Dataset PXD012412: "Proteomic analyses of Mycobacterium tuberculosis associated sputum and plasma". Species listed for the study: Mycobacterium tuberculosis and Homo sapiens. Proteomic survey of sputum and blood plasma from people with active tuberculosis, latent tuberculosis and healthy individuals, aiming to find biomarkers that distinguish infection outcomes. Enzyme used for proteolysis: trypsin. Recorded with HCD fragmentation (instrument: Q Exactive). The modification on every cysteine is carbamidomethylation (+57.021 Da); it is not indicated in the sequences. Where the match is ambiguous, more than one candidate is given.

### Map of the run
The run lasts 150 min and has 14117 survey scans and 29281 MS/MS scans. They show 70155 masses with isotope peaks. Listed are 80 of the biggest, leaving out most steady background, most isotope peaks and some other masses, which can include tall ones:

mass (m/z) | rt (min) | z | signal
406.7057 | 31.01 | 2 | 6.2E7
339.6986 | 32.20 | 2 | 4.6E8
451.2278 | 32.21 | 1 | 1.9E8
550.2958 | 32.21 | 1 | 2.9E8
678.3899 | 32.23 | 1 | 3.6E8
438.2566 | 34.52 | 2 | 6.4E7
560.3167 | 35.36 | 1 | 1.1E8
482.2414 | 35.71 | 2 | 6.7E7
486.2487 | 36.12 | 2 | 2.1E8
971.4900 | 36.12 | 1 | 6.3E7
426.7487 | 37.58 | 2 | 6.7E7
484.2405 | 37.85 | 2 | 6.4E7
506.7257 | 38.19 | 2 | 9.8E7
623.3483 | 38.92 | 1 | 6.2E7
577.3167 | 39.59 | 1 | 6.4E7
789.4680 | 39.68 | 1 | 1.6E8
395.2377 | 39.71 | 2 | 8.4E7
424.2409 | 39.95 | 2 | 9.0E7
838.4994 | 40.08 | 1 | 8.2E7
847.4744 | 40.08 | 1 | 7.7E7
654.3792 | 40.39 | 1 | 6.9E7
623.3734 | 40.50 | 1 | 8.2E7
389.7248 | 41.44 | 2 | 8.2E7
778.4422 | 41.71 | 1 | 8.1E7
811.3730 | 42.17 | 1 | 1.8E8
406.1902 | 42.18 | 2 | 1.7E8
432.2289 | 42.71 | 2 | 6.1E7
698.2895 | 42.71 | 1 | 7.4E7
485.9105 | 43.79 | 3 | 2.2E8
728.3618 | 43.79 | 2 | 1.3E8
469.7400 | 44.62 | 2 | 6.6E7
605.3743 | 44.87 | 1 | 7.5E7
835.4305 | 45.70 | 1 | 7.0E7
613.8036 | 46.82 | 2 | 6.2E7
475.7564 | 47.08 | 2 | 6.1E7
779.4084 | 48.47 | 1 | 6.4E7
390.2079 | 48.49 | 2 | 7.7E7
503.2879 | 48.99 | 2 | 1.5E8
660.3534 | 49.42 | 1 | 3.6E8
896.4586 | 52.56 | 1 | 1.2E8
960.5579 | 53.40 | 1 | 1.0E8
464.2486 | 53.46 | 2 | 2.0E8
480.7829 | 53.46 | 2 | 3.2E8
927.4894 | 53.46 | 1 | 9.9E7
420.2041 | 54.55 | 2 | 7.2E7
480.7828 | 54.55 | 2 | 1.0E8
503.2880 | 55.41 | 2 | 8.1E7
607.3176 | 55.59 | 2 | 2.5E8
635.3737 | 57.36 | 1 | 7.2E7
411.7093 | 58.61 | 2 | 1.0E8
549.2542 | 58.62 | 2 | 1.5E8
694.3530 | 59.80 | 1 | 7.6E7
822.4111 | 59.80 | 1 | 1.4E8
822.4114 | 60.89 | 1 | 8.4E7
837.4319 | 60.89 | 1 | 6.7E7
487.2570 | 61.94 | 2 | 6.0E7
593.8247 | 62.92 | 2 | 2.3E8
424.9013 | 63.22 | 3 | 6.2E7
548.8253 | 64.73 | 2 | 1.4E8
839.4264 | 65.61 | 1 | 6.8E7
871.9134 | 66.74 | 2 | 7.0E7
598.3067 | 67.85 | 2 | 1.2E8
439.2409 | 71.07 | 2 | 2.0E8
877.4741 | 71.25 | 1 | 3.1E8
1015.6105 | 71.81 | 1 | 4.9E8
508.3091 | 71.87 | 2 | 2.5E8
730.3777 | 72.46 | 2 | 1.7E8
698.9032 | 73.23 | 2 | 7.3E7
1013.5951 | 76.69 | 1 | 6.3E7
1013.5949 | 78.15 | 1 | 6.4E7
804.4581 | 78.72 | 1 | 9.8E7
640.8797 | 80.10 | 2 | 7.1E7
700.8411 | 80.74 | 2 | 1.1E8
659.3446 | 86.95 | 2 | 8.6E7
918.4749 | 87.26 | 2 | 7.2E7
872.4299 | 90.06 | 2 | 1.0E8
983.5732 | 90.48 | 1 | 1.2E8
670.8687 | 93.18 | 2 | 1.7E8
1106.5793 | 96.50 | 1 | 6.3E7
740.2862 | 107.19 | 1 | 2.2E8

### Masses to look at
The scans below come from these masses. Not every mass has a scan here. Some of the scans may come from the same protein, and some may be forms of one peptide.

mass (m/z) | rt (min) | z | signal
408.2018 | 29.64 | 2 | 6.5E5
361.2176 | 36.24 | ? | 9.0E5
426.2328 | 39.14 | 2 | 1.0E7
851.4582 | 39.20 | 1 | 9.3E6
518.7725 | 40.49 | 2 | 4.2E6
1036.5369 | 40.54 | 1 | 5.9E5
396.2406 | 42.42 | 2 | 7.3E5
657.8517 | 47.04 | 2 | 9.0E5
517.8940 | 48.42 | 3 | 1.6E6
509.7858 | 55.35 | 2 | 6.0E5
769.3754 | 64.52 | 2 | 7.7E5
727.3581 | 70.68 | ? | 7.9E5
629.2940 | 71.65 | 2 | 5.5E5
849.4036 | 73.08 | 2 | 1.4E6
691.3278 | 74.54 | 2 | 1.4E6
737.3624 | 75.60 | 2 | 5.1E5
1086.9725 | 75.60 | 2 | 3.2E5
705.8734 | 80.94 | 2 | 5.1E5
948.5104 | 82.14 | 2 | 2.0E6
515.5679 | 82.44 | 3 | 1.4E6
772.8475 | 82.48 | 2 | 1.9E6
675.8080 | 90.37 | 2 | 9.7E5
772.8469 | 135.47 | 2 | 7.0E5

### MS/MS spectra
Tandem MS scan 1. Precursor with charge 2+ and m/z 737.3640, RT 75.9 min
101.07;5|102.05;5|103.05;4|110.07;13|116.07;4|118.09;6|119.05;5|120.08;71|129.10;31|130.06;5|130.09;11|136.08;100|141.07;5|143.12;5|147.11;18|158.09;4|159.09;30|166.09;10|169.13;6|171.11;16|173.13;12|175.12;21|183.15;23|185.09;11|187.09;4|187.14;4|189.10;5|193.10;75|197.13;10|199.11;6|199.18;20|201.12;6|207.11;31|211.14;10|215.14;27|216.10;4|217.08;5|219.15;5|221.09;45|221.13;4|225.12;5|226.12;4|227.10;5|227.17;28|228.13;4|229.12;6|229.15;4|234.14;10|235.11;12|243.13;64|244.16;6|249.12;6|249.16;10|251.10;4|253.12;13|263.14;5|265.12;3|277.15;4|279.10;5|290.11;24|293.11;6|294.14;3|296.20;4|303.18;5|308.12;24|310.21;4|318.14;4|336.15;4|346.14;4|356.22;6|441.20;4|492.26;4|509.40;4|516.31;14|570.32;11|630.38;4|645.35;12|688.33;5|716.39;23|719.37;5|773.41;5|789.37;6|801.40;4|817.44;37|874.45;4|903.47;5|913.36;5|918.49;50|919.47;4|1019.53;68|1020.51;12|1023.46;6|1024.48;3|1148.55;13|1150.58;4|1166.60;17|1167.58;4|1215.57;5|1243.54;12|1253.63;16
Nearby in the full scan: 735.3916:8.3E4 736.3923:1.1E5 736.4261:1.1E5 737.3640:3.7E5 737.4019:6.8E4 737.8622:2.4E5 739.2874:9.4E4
Peak annotations: {"imm E": 102.05, "y1": 118.09, "imm F": 120.08, "imm Y": 136.08, "a2": 193.10, "internal-SF-CO": 207.11, "internal-EI-CO": 215.14, "b2": 221.09, "internal-FT-CO": 221.13, "internal-EI-H2O": 225.12, "internal-SF": 235.11, "internal-EI": 243.13, "internal-FT": 249.12, "internal-YS": 251.10, "b3-H2O": 290.11, "b3": 308.12, "internal-SFT-H2O": 318.14, "internal-SFT": 336.15, "y4": 516.31, "y5": 645.35, "y6": 716.39, "y7": 817.44, "y8": 918.49, "y9": 1019.53, "y10": 1166.60, "a11": 1215.57, "b11": 1243.54, "y11": 1253.63}
ID: GYSFTTTAEREIV
Conf.: 99%

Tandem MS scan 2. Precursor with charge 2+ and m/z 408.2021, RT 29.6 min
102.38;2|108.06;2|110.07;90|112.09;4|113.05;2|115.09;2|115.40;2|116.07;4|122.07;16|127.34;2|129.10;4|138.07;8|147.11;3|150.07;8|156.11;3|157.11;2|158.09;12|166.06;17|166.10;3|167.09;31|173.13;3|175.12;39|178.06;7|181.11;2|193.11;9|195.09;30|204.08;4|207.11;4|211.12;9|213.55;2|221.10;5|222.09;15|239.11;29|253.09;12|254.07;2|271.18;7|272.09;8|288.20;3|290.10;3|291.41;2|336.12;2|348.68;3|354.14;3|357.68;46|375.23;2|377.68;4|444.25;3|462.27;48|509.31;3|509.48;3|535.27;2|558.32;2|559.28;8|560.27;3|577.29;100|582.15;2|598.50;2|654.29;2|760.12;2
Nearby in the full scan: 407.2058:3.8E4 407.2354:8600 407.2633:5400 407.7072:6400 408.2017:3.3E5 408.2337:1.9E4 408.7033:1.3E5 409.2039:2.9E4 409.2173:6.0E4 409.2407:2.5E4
Peak annotations: {"imm H": 110.07, "imm R-NH3": 112.09, "y1-H2O": 157.11, "y1-NH3": 158.09, "y1": 175.12, "a2": 211.12, "b2-H2O": 221.10, "b2": 239.11, "internal-HD": 253.09, "y2-NH3": 271.18, "internal-DSS-H2O": 272.09, "y2": 288.20, "internal-DSS": 290.10, "y6-H2O(2+)": 348.68, "b3": 354.14, "y6(2+)": 357.68, "y3": 375.23, "y4-H2O": 444.25, "y4": 462.27, "y5-H2O": 559.28, "y5-NH3": 560.27, "y5": 577.29}
ID: THDSSIR
Conf.: 99%

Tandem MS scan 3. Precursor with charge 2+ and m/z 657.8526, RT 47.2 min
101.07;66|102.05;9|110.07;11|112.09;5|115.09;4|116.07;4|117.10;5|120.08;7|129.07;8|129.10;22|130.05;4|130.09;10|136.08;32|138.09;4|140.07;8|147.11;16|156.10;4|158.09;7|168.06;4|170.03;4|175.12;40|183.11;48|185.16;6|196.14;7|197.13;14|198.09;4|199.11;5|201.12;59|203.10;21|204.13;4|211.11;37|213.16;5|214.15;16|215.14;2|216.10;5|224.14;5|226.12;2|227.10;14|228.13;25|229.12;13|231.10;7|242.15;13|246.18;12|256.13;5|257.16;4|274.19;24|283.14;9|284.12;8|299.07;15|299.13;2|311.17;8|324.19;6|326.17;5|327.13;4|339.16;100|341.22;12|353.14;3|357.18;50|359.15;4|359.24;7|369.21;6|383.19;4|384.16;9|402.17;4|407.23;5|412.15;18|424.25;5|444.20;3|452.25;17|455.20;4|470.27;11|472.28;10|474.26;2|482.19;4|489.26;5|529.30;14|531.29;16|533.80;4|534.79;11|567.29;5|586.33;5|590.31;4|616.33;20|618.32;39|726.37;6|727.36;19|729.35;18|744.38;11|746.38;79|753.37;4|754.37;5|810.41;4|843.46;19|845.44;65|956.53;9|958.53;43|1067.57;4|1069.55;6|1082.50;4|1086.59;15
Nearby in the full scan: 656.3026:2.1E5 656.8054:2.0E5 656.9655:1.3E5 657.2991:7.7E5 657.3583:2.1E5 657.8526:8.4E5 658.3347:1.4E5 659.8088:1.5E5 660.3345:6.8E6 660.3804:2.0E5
Peak annotations: {"imm Q": 101.07, "a1": 102.05, "imm R-NH3": 112.09, "internal-GA": 129.07, "y1-NH3": 158.09, "y1": 175.12, "internal-LV-CO": 185.16, "internal-QS-H2O": 198.09, "a2": 201.12, "b2-H2O": 211.11, "internal-LV": 213.16, "internal-QL-CO": 214.15, "internal-QS": 216.10, "internal-VQ": 228.13, "b2": 229.12, "internal-QL": 242.15, "y2-NH3": 257.16, "y2": 274.19, "b3-H2O": 339.16, "internal-VQL": 341.22, "b3": 357.18, "b4-H2O": 452.25, "y4": 474.26, "y5": 531.29, "y10-H2O(2+)": 534.79, "y6": 618.32, "y7-NH3": 729.35, "y7": 746.38, "y8": 845.44, "y9": 958.53, "y10-NH3": 1069.55, "y10": 1086.59}
ID: Q[+0.9840]VQLVQSGAEVR
Conf.: 99%

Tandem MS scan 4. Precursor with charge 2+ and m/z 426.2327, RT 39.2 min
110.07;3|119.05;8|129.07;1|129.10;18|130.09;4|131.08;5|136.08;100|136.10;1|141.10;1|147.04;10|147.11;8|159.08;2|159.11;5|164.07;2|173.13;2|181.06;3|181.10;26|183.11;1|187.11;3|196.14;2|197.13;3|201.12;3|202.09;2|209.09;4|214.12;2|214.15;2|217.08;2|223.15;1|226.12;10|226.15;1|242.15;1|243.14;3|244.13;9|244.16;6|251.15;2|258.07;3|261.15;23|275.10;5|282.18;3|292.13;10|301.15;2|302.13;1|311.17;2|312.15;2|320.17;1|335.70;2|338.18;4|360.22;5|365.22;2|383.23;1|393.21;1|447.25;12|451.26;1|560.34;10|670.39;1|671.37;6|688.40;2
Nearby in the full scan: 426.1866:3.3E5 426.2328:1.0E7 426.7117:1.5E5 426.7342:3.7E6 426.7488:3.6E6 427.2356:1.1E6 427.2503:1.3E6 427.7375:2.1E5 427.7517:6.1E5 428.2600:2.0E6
Peak annotations: {"y1-H2O": 129.10, "y1-NH3": 130.09, "imm Y": 136.08, "y1": 147.11, "internal-SV-CO": 159.11, "internal-IS-CO": 173.13, "internal-IS-H2O": 183.11, "internal-SV": 187.11, "internal-IS": 201.12, "internal-VN": 214.12, "internal-QI-CO": 214.15, "internal-QI": 242.15, "y2-H2O": 243.14, "y2-NH3": 244.13, "y2": 261.15, "b2-NH3": 275.10, "b2": 292.13, "internal-SVN": 301.15, "y6-H2O(2+)": 335.70, "y3": 360.22, "y4": 447.25, "y5": 560.34, "y6-H2O": 670.39, "y6-NH3": 671.37, "y6": 688.40}
ID: YQISVNK
Conf.: 99%

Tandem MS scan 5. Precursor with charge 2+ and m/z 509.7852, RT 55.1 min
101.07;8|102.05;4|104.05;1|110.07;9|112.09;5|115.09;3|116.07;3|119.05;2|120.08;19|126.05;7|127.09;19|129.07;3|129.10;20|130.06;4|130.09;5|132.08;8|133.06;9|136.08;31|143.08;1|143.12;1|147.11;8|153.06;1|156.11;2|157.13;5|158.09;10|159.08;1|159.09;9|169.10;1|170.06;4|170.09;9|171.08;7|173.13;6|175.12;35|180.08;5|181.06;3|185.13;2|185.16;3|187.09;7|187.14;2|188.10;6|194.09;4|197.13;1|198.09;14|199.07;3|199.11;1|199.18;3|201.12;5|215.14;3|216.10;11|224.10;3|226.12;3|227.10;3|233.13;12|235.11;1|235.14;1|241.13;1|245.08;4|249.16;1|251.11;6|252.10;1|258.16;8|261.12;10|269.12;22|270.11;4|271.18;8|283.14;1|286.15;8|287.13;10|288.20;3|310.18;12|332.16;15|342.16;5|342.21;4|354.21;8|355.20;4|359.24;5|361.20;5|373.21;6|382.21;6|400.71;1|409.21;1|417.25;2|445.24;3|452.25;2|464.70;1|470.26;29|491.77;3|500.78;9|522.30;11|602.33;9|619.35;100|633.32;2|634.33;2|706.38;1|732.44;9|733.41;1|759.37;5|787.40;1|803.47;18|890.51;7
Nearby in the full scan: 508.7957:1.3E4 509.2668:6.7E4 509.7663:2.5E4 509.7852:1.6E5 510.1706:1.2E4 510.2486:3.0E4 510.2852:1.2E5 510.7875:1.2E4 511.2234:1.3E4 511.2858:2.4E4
Peak annotations: {"a1": 101.07, "imm R-NH3": 112.09, "imm Y": 136.08, "internal-AI-CO": 157.13, "y1-NH3": 158.09, "y1": 175.12, "internal-AI": 185.13, "a2": 188.10, "b2-H2O": 198.09, "b2-NH3": 199.07, "b2": 216.10, "internal-PY-CO": 233.13, "internal-YA": 235.11, "internal-PY": 261.12, "b3-H2O": 269.12, "b3-NH3": 270.11, "y2-NH3": 271.18, "b3": 287.13, "y2": 288.20, "y5(2+)": 310.18, "internal-PYA": 332.16, "y3-NH3": 342.21, "y3": 359.24, "b4-H2O": 382.21, "internal-AIPY": 445.24, "parent-H2O(2+)": 500.78, "y4": 522.30, "y5-NH3": 602.33, "y5": 619.35, "y6": 732.44, "y7": 803.47, "y8": 890.51}
ID: QSAIPYALR
Conf.: 99%

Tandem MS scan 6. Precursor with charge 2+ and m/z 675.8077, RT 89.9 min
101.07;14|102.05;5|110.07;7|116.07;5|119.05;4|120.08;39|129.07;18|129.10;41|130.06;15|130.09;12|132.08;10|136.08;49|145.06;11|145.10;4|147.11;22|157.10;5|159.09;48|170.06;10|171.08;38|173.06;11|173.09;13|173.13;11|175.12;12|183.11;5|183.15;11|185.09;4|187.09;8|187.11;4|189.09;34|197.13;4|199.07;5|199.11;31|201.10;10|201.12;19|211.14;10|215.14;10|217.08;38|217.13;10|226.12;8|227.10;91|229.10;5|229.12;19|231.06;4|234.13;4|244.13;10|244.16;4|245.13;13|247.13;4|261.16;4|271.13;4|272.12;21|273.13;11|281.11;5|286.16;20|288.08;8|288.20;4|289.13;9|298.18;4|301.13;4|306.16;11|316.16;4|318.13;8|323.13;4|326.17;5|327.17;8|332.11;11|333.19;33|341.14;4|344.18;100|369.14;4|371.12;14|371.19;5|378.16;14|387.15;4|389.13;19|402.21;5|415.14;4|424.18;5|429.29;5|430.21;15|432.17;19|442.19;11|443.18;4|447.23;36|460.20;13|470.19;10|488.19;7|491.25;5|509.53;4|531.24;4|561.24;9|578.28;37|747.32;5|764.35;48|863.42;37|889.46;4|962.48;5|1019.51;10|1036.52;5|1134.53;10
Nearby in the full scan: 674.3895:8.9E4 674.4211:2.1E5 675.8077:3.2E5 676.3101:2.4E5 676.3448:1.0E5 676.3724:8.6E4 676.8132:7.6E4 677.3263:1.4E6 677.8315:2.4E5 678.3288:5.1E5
Peak annotations: {"y1-H2O": 129.10, "y1-NH3": 130.09, "y1": 147.11, "imm W": 159.09, "a2": 189.09, "b2-H2O": 199.07, "b2": 217.08, "internal-DGV": 272.12, "internal-DDG": 288.08, "y2-NH3": 316.16, "b3": 332.11, "y2": 333.19, "b4-H2O": 371.12, "internal-DGVV": 371.19, "internal-DDGV": 387.15, "b4": 389.13, "y3-NH3": 430.21, "internal-WMN": 432.17, "y3": 447.23, "a5": 460.20, "b5-H2O": 470.19, "b5": 488.19, "internal-VWMN": 531.24, "y4-NH3": 561.24, "y4": 578.28, "y5-NH3": 747.32, "y5": 764.35, "y6": 863.42, "y7": 962.48, "y8": 1019.51, "y9": 1134.53}
ID: TDDGVVWMNWK
Conf.: 99%

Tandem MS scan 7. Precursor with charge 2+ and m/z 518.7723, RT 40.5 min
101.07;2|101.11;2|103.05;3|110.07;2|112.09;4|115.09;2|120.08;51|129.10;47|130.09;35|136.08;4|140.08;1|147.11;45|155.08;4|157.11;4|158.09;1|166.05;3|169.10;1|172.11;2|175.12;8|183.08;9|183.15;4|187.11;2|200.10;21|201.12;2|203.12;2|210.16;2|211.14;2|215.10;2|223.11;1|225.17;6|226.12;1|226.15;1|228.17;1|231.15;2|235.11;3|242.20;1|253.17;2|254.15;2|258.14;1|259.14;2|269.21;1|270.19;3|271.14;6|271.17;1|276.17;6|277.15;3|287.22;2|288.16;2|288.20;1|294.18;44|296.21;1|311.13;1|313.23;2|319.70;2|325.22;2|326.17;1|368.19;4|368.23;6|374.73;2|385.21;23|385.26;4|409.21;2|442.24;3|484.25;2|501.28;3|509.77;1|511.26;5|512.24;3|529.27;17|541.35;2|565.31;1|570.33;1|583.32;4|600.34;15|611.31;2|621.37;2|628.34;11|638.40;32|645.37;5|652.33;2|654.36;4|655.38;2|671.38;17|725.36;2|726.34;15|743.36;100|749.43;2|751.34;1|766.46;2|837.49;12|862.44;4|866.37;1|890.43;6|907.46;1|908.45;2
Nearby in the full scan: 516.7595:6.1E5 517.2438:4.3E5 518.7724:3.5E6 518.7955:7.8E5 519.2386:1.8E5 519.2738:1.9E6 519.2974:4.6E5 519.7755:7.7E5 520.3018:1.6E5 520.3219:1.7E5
Peak annotations: {"imm K": 101.11, "imm R-NH3": 112.09, "imm F": 120.08, "y1-H2O": 129.10, "y1-NH3": 130.09, "y1": 147.11, "internal-SV-H2O": 169.10, "internal-SV": 187.11, "internal-VD": 215.10, "a2": 242.20, "b2-NH3": 253.17, "b2": 270.19, "y2-H2O": 276.17, "y2-NH3": 277.15, "y2": 294.18, "b3-NH3": 368.19, "b3": 385.21, "y3": 409.21, "b4": 442.24, "a5": 501.28, "parent-H2O(2+)": 509.77, "b5-H2O": 511.26, "b5-NH3": 512.24, "b5": 529.27, "a6": 600.34, "b6-NH3": 611.31, "b6": 628.34, "y6": 652.33, "b7-H2O": 725.36, "b7-NH3": 726.34, "b7": 743.36, "a8": 862.44, "b8": 890.43}
ID: RLDGSVDFK
Conf.: 99%

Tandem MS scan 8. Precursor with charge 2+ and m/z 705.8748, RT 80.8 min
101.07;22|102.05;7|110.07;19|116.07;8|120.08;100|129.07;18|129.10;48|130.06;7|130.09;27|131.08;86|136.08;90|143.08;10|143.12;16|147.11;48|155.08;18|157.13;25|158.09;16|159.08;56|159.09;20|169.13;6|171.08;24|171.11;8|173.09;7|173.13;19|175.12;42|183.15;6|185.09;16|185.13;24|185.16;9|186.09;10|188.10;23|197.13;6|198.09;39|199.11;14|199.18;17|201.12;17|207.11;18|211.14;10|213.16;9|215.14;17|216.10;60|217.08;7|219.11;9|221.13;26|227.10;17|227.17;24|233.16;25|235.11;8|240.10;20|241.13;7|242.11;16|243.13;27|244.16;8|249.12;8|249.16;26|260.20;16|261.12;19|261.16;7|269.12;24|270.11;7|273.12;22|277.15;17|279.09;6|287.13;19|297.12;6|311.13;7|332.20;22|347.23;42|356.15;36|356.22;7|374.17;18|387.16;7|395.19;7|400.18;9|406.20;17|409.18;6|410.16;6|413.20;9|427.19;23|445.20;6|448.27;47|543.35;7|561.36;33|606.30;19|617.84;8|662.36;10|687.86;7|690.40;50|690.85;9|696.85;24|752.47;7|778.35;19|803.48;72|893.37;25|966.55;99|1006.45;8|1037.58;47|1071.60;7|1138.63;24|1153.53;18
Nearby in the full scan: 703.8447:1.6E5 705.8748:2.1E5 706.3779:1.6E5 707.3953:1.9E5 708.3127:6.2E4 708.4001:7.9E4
Peak annotations: {"imm E": 102.05, "y1-H2O": 129.10, "y1-NH3": 130.09, "y1": 147.11, "a2": 215.14, "b2": 243.13, "y2": 260.20, "y4": 448.27, "y5-H2O": 543.35, "y5": 561.36, "y6": 690.40, "parent-NH3(2+)": 696.85}
ID: LEMAM[+15.9949]KELSTLK as its M+1 isotope
Conf.: 75%
Other candidates: LEM[+15.9949]AMKELSTLK as its M+1 isotope (prob. 5%)
The doubt is over which residue is modified.

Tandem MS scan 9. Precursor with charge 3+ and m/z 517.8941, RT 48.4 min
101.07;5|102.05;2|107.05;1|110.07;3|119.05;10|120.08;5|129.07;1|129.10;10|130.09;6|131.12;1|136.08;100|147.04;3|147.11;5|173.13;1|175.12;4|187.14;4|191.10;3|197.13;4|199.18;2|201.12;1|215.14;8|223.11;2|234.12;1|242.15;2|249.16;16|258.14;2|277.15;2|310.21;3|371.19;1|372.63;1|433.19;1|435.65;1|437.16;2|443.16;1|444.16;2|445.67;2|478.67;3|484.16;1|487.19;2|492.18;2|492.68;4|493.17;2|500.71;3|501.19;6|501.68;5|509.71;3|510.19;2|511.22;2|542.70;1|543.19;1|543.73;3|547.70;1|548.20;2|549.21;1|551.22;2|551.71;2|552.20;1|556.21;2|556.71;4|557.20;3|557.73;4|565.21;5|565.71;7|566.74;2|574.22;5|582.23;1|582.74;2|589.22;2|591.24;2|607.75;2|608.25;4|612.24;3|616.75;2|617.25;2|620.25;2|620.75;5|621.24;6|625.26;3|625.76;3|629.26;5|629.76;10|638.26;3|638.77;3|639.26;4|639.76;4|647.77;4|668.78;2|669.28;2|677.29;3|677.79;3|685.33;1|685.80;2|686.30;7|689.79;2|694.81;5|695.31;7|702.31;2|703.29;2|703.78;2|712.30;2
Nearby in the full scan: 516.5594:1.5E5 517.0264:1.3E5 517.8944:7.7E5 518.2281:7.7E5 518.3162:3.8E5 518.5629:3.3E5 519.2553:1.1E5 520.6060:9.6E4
Peak annotations: nothing assigned
ID: no confident match

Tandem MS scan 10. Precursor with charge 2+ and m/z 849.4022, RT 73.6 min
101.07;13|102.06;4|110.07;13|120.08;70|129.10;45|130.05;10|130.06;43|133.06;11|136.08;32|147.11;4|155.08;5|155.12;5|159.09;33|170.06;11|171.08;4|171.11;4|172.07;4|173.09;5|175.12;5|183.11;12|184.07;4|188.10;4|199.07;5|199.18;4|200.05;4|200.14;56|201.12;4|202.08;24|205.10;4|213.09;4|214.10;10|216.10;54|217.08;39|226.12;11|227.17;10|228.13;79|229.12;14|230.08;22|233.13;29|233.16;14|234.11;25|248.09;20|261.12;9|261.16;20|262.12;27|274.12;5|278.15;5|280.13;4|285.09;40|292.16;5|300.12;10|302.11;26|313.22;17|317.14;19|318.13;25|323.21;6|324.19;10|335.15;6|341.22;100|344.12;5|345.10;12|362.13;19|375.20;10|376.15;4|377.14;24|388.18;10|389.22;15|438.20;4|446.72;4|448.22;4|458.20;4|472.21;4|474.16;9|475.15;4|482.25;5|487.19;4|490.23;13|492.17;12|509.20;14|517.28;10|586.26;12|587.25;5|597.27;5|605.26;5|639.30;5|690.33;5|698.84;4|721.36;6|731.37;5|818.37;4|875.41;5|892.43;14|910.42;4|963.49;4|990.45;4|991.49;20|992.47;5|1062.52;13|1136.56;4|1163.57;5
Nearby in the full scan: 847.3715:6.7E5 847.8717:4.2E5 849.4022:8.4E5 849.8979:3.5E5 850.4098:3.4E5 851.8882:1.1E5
Peak annotations: {"imm Q": 101.07, "y1-H2O": 102.06, "imm F": 120.08, "imm Y": 136.08, "imm W": 159.09, "y2-H2O": 216.10, "y2-NH3": 217.08, "y2": 234.11, "internal-GFG": 262.12, "a2": 274.12, "b2": 302.11, "y3-H2O": 317.14, "y3-NH3": 318.13, "y3": 335.15, "internal-DPY": 376.15, "y4-H2O": 388.18, "internal-PYK": 389.22, "b7(2+)": 438.20, "internal-PYKQ": 517.28, "b10(2+)": 597.27, "b5": 690.33, "y13(2+)": 698.84, "internal-PYKQGF": 721.36, "b6": 818.37, "b7": 875.41, "y10-H2O": 990.45, "y11": 1136.56}
ID: WDPYKQGFGNVATNT
Conf.: 90%

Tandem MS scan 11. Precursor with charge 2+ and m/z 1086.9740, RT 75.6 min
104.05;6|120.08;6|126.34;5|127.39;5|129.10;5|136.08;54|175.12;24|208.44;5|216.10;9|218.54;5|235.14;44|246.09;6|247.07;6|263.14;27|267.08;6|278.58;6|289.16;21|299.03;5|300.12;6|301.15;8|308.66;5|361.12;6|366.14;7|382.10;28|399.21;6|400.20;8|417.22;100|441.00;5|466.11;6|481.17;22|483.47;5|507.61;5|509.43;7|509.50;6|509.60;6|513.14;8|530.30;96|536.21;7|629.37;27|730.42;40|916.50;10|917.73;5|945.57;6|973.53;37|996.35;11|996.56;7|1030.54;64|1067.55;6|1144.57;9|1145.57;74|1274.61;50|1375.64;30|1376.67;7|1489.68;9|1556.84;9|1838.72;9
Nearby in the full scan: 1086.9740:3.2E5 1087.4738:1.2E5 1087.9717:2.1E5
Peak annotations: {"imm M": 104.05, "imm Y": 136.08, "y1": 175.12, "internal-NT": 216.10, "a2": 235.14, "b2": 263.14, "y2": 289.16, "y3-H2O": 399.21, "y3-NH3": 400.20, "y3": 417.22, "y4": 530.30, "y5": 629.37, "y6": 730.42, "y7": 916.50, "y8": 973.53, "y9": 1030.54}
ID: VYCDM[+15.9949]NTENGGWTVIQNR
Conf.: 99%

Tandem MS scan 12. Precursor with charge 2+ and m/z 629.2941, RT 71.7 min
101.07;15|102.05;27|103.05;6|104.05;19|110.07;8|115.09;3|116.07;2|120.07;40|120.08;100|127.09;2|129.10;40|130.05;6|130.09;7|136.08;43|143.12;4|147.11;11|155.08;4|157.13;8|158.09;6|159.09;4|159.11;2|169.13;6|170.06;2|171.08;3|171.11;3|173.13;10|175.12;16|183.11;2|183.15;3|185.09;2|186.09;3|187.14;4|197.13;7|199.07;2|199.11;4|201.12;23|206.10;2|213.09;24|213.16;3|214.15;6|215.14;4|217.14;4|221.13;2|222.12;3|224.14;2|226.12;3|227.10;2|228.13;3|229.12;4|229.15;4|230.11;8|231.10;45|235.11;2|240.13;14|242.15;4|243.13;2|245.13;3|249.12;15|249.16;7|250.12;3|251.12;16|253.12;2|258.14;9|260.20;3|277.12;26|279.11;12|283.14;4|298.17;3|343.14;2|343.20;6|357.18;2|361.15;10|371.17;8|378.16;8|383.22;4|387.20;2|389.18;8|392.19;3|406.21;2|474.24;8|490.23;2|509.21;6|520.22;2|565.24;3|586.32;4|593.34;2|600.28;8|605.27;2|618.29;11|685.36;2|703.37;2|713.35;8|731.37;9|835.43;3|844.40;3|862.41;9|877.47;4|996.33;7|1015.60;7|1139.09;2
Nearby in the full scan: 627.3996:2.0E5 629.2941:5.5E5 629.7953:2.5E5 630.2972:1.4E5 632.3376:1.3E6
Peak annotations: {"imm Q": 101.07, "a1": 102.05, "imm M": 104.05, "y1": 120.07, "imm F": 120.08, "y2-H2O": 231.10, "b2-H2O": 240.13, "b2": 258.14, "internal-MTQ-H2O": 343.14, "internal-TQI": 343.20, "b6-H2O(2+)": 357.18, "internal-MTQ": 361.15, "b3-H2O": 371.17, "y3-H2O": 378.16, "b3": 389.18, "internal-MTQI": 474.24, "b4": 490.23, "y4-H2O": 509.21, "b5-H2O": 600.28, "b5": 618.29, "a6": 703.37, "b6-H2O": 713.35, "b6": 731.37, "b7-H2O": 844.40, "b7": 862.41}
ID: EKMTQIMFET
Conf.: 99%

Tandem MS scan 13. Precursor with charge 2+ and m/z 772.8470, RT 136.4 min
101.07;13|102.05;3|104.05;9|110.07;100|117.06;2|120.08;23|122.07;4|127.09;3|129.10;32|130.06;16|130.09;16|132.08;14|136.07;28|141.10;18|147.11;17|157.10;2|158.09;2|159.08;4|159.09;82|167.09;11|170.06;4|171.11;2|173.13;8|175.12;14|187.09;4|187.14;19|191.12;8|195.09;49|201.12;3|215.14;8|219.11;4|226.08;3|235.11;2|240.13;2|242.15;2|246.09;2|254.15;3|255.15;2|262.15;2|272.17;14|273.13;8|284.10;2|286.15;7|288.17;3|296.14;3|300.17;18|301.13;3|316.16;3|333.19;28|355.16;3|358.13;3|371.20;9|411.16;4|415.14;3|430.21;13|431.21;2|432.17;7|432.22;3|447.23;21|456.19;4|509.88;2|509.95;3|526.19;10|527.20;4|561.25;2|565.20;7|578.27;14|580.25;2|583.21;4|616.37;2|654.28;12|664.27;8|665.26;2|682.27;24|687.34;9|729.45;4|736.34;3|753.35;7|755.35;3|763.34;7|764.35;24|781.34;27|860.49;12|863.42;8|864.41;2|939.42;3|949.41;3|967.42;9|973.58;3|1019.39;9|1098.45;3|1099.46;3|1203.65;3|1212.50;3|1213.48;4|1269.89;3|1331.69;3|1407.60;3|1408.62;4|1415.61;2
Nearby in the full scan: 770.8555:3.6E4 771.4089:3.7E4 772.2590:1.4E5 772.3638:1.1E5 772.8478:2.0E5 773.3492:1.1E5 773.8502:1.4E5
Compared with scan 6, the neutral mass is about 194.08 Da heavier. The peaks in common include that scan's y1, y2, y3, y4, y5 and y6. Shifted by that mass: that scan's b2 to 411.16 (b4 here), b3 to 526.19 (b5 here), b4 to 583.21 (b6 here), b5 to 682.27 (b7 here).
Peak annotations: {"imm M": 104.05, "imm H": 110.07, "y1-H2O": 129.10, "y1-NH3": 130.09, "y1": 147.11, "internal-GV": 157.10, "internal-GT": 159.08, "imm W": 159.09, "a2": 167.09, "b2": 195.09, "internal-MN": 246.09, "internal-NW-CO": 273.13, "internal-VW": 286.15, "b3": 296.14, "internal-NW": 301.13, "y2-NH3": 316.16, "y2": 333.19, "b4": 411.16, "y3-NH3": 430.21, "internal-WMN": 432.17, "y6(2+)": 432.22, "y3": 447.23, "b5": 526.19, "y4-NH3": 561.25, "b6-H2O": 565.20, "y4": 578.27, "b6": 583.21, "a7": 654.28, "b7-H2O": 664.27, "b7": 682.27, "a8": 753.35, "b8-H2O": 763.34, "y5": 764.35, "b8": 781.34, "y6": 863.42, "a9": 939.42, "b9-H2O": 949.41, "b9": 967.42, "b10": 1098.45, "b10 isotope": 1099.46, "b11": 1212.50}
ID: HGTDDGVVWMNWK
Conf.: 99%

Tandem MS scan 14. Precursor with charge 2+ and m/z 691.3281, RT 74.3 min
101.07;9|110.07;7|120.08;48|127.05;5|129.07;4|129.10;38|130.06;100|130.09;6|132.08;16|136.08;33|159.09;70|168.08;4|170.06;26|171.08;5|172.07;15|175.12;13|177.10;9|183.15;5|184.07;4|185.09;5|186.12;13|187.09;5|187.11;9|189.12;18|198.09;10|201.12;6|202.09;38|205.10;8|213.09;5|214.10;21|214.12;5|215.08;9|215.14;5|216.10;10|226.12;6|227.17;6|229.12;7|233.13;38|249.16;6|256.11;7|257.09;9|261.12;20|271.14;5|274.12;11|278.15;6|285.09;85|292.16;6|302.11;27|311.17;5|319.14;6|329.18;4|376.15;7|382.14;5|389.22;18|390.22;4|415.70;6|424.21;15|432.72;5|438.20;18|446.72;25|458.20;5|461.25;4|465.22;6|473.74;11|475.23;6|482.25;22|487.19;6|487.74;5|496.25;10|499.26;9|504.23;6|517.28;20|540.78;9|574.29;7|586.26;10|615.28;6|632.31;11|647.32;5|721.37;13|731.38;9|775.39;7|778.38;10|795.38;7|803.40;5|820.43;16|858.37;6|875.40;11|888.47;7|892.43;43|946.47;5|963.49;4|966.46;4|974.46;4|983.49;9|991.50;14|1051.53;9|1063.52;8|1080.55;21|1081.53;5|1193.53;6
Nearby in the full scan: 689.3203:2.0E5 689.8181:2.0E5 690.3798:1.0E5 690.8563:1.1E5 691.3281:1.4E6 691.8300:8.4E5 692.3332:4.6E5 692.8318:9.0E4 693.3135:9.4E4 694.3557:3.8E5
Relative to scan 10, this peptide measures about 316.15 Da lighter. Shared peaks include that scan's b2, b7 and b7(2+). Moved by the same mass, divided by the ion's charge: that scan's y11 to 820.43 (y8 here), y13(2+) to 540.78 (y10(2+) here).
Peak annotations: {"imm Q": 101.07, "imm F": 120.08, "imm Y": 136.08, "imm W": 159.09, "y2": 189.12, "internal-GNV": 271.14, "a2": 274.12, "b2": 302.11, "internal-FGN": 319.14, "internal-PYK": 389.22, "b7(2+)": 438.20, "internal-KQGF": 461.25, "internal-PYKQ": 517.28, "y10(2+)": 540.78, "internal-PYKQG": 574.29, "internal-PYKQGF": 721.37, "y8-NH3": 803.40, "y8": 820.43, "b7-NH3": 858.37, "b7": 875.40, "y9-NH3": 966.46, "y9": 983.49, "y10-NH3": 1063.52, "y10": 1080.55, "b10": 1193.53}
ID: WDPYKQGFGNVA
Conf.: 80%

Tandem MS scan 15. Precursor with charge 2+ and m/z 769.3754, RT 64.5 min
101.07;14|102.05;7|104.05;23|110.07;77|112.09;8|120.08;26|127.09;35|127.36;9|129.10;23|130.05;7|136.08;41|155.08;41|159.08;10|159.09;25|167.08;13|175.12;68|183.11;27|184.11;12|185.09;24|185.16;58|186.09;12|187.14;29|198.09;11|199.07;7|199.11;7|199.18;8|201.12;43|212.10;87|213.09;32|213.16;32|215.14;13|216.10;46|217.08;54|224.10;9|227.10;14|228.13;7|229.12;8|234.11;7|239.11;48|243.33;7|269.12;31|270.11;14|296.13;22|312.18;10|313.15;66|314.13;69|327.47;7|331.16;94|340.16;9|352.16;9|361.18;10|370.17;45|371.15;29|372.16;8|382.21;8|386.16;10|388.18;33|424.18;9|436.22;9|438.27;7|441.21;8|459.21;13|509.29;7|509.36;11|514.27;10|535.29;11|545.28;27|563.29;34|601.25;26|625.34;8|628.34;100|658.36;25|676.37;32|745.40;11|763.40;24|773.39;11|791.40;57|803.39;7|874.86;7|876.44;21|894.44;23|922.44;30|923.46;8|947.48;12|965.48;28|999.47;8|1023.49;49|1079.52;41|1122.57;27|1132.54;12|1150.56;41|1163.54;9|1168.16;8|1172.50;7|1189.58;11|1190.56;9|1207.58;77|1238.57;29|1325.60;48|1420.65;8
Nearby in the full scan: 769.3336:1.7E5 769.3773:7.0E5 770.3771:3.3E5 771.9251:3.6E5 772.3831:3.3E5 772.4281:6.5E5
Peak annotations: {"y1-H2O": 102.05, "imm M": 104.05, "imm H": 110.07, "internal-GP-CO": 127.09, "internal-GP": 155.08, "internal-TG": 159.08, "internal-LS-H2O": 183.11, "internal-PN-CO": 184.11, "internal-AN": 186.09, "internal-LS": 201.12, "internal-PN": 212.10, "y2-H2O": 216.10, "y2-NH3": 217.08, "y2": 234.11, "b2": 239.11, "internal-GPN": 269.12, "y3-H2O": 313.15, "y3-NH3": 314.13, "y3": 331.16, "internal-NAGP": 340.16, "y4-H2O": 370.17, "y4-NH3": 371.15, "b8(2+)": 382.21, "y4": 388.18, "y5-H2O": 441.21, "y5": 459.21, "a6": 535.29, "b6-H2O": 545.28, "b6": 563.29, "b7-H2O": 658.36, "b7": 676.37, "b8-H2O": 745.40, "b8": 763.40, "b9-H2O": 876.44, "b9": 894.44, "b10-H2O": 947.48, "b10": 965.48, "b11": 1079.52, "a12": 1122.57, "b12-H2O": 1132.54, "b12": 1150.56, "b13-H2O": 1189.58, "b13-NH3": 1190.56, "b13": 1207.58}
ID: HTGPGILSMANAGPNT
Conf.: 99%

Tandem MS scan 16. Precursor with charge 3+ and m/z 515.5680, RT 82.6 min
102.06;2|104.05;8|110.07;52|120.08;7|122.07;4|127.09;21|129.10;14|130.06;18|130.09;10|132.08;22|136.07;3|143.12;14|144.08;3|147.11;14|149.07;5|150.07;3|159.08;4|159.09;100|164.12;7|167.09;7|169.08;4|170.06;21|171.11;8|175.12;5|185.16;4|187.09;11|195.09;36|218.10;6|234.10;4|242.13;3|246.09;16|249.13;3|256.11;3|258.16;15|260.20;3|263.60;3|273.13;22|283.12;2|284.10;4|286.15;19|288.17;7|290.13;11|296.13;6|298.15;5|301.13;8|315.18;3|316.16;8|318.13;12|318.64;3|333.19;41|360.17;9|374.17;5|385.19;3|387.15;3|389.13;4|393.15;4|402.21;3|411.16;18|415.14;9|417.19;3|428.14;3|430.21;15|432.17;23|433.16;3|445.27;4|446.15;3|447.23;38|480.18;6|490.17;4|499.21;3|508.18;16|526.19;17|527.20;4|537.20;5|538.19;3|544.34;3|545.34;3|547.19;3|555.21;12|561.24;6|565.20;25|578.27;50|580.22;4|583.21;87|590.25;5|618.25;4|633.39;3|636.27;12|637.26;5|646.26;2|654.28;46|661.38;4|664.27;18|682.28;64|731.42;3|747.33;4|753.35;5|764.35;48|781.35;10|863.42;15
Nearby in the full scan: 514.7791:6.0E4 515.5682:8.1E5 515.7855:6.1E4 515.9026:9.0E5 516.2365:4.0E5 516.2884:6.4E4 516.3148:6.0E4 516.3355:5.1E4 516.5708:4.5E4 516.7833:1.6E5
Same neutral mass as scan 13, in a different charge state, but 54 min earlier. Shared peaks include that scan's b7, b8, y1, y2, y3, y4, y5 and y6.
Peak annotations: {"imm M": 104.05, "imm H": 110.07, "y1-H2O": 129.10, "y1-NH3": 130.09, "y1": 147.11, "internal-GT": 159.08, "imm W": 159.09, "a2": 167.09, "b2": 195.09, "internal-MN": 246.09, "internal-VW-CO": 258.16, "b5(2+)": 263.60, "internal-NW-CO": 273.13, "internal-VW": 286.15, "internal-WM-CO": 290.13, "b3": 296.13, "internal-NW": 301.13, "y2-H2O": 315.18, "y2-NH3": 316.16, "internal-WM": 318.13, "y2": 333.19, "y5-NH3(2+)": 374.17, "internal-DDGV": 387.15, "internal-GTDD": 389.13, "b4-H2O": 393.15, "b4": 411.16, "y10(3+)": 417.19, "y3-NH3": 430.21, "internal-WMN": 432.17, "y3": 447.23, "b5-H2O": 508.18, "b5": 526.19, "a6": 555.21, "y4-NH3": 561.24, "b6-H2O": 565.20, "y4": 578.27, "b6": 583.21, "a7": 654.28, "b7-H2O": 664.27, "b7": 682.28, "y5-NH3": 747.33, "a8": 753.35, "y5": 764.35, "b8": 781.35, "y6": 863.42}
ID: HGTDDGVVWMNWK
Conf.: 99%

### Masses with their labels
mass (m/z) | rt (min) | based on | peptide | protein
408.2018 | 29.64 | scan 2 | THDSSIR | FGG
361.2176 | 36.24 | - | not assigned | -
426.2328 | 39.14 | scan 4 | YQISVNK | FGB
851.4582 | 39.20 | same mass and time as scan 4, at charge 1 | YQISVNK | FGB
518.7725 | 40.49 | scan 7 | RLDGSVDFK | FGG
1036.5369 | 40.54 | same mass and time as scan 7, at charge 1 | RLDGSVDFK | FGG
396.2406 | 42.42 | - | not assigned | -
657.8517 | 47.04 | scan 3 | Q[+0.9840]VQLVQSGAEVR | Immunoglobulin epsilon heavy chain (P0DOX4)
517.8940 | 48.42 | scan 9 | not assigned | -
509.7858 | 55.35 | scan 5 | QSAIPYALR | FGG
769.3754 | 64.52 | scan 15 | HTGPGILSMANAGPNT | PPIA
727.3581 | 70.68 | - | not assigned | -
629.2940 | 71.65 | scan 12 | EKMTQIMFET | ACTG1 (or a close relative)
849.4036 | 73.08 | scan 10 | WDPYKQGFGNVATNT | FGB
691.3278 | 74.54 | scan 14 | WDPYKQGFGNVA (uncertain) | FGB, if the peptide is right
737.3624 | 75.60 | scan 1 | GYSFTTTAEREIV | ACTG1 (or a close relative)
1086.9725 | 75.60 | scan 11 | VYCDM[+15.9949]NTENGGWTVIQNR | FGB
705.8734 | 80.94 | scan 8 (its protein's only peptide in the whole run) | LEMAM[+15.9949]KELSTLK as its M+1 isotope (uncertain) | CCDC102B, if the peptide is right (rests on one peptide)
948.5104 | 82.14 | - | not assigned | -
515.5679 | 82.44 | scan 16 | HGTDDGVVWMNWK | FGB
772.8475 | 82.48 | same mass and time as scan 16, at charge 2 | HGTDDGVVWMNWK | FGB
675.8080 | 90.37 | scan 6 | TDDGVVWMNWK | FGB
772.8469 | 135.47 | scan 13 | HGTDDGVVWMNWK | FGB

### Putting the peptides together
- Scans 1 and 12: 2 peptides of Actin, cytoplasmic 2 (ACTG1, P63261). These scans cover residues 117-126 and 197-209 of its 375 residues. Each could also come from a close relative.
- Scans 2, 5 and 7: 3 peptides of Fibrinogen gamma chain (FGG, P02679). These scans cover residues 128-134, 223-231 and 265-273 of its 453 residues.
- Scans 4, 6, 10, 11, 13 and 16: 5 peptides of Fibrinogen beta chain (FGB, P02675). These scans cover residues 268-285, 296-310, 368-374 and 459-471 of its 491 residues. Scan 14 may belong here too.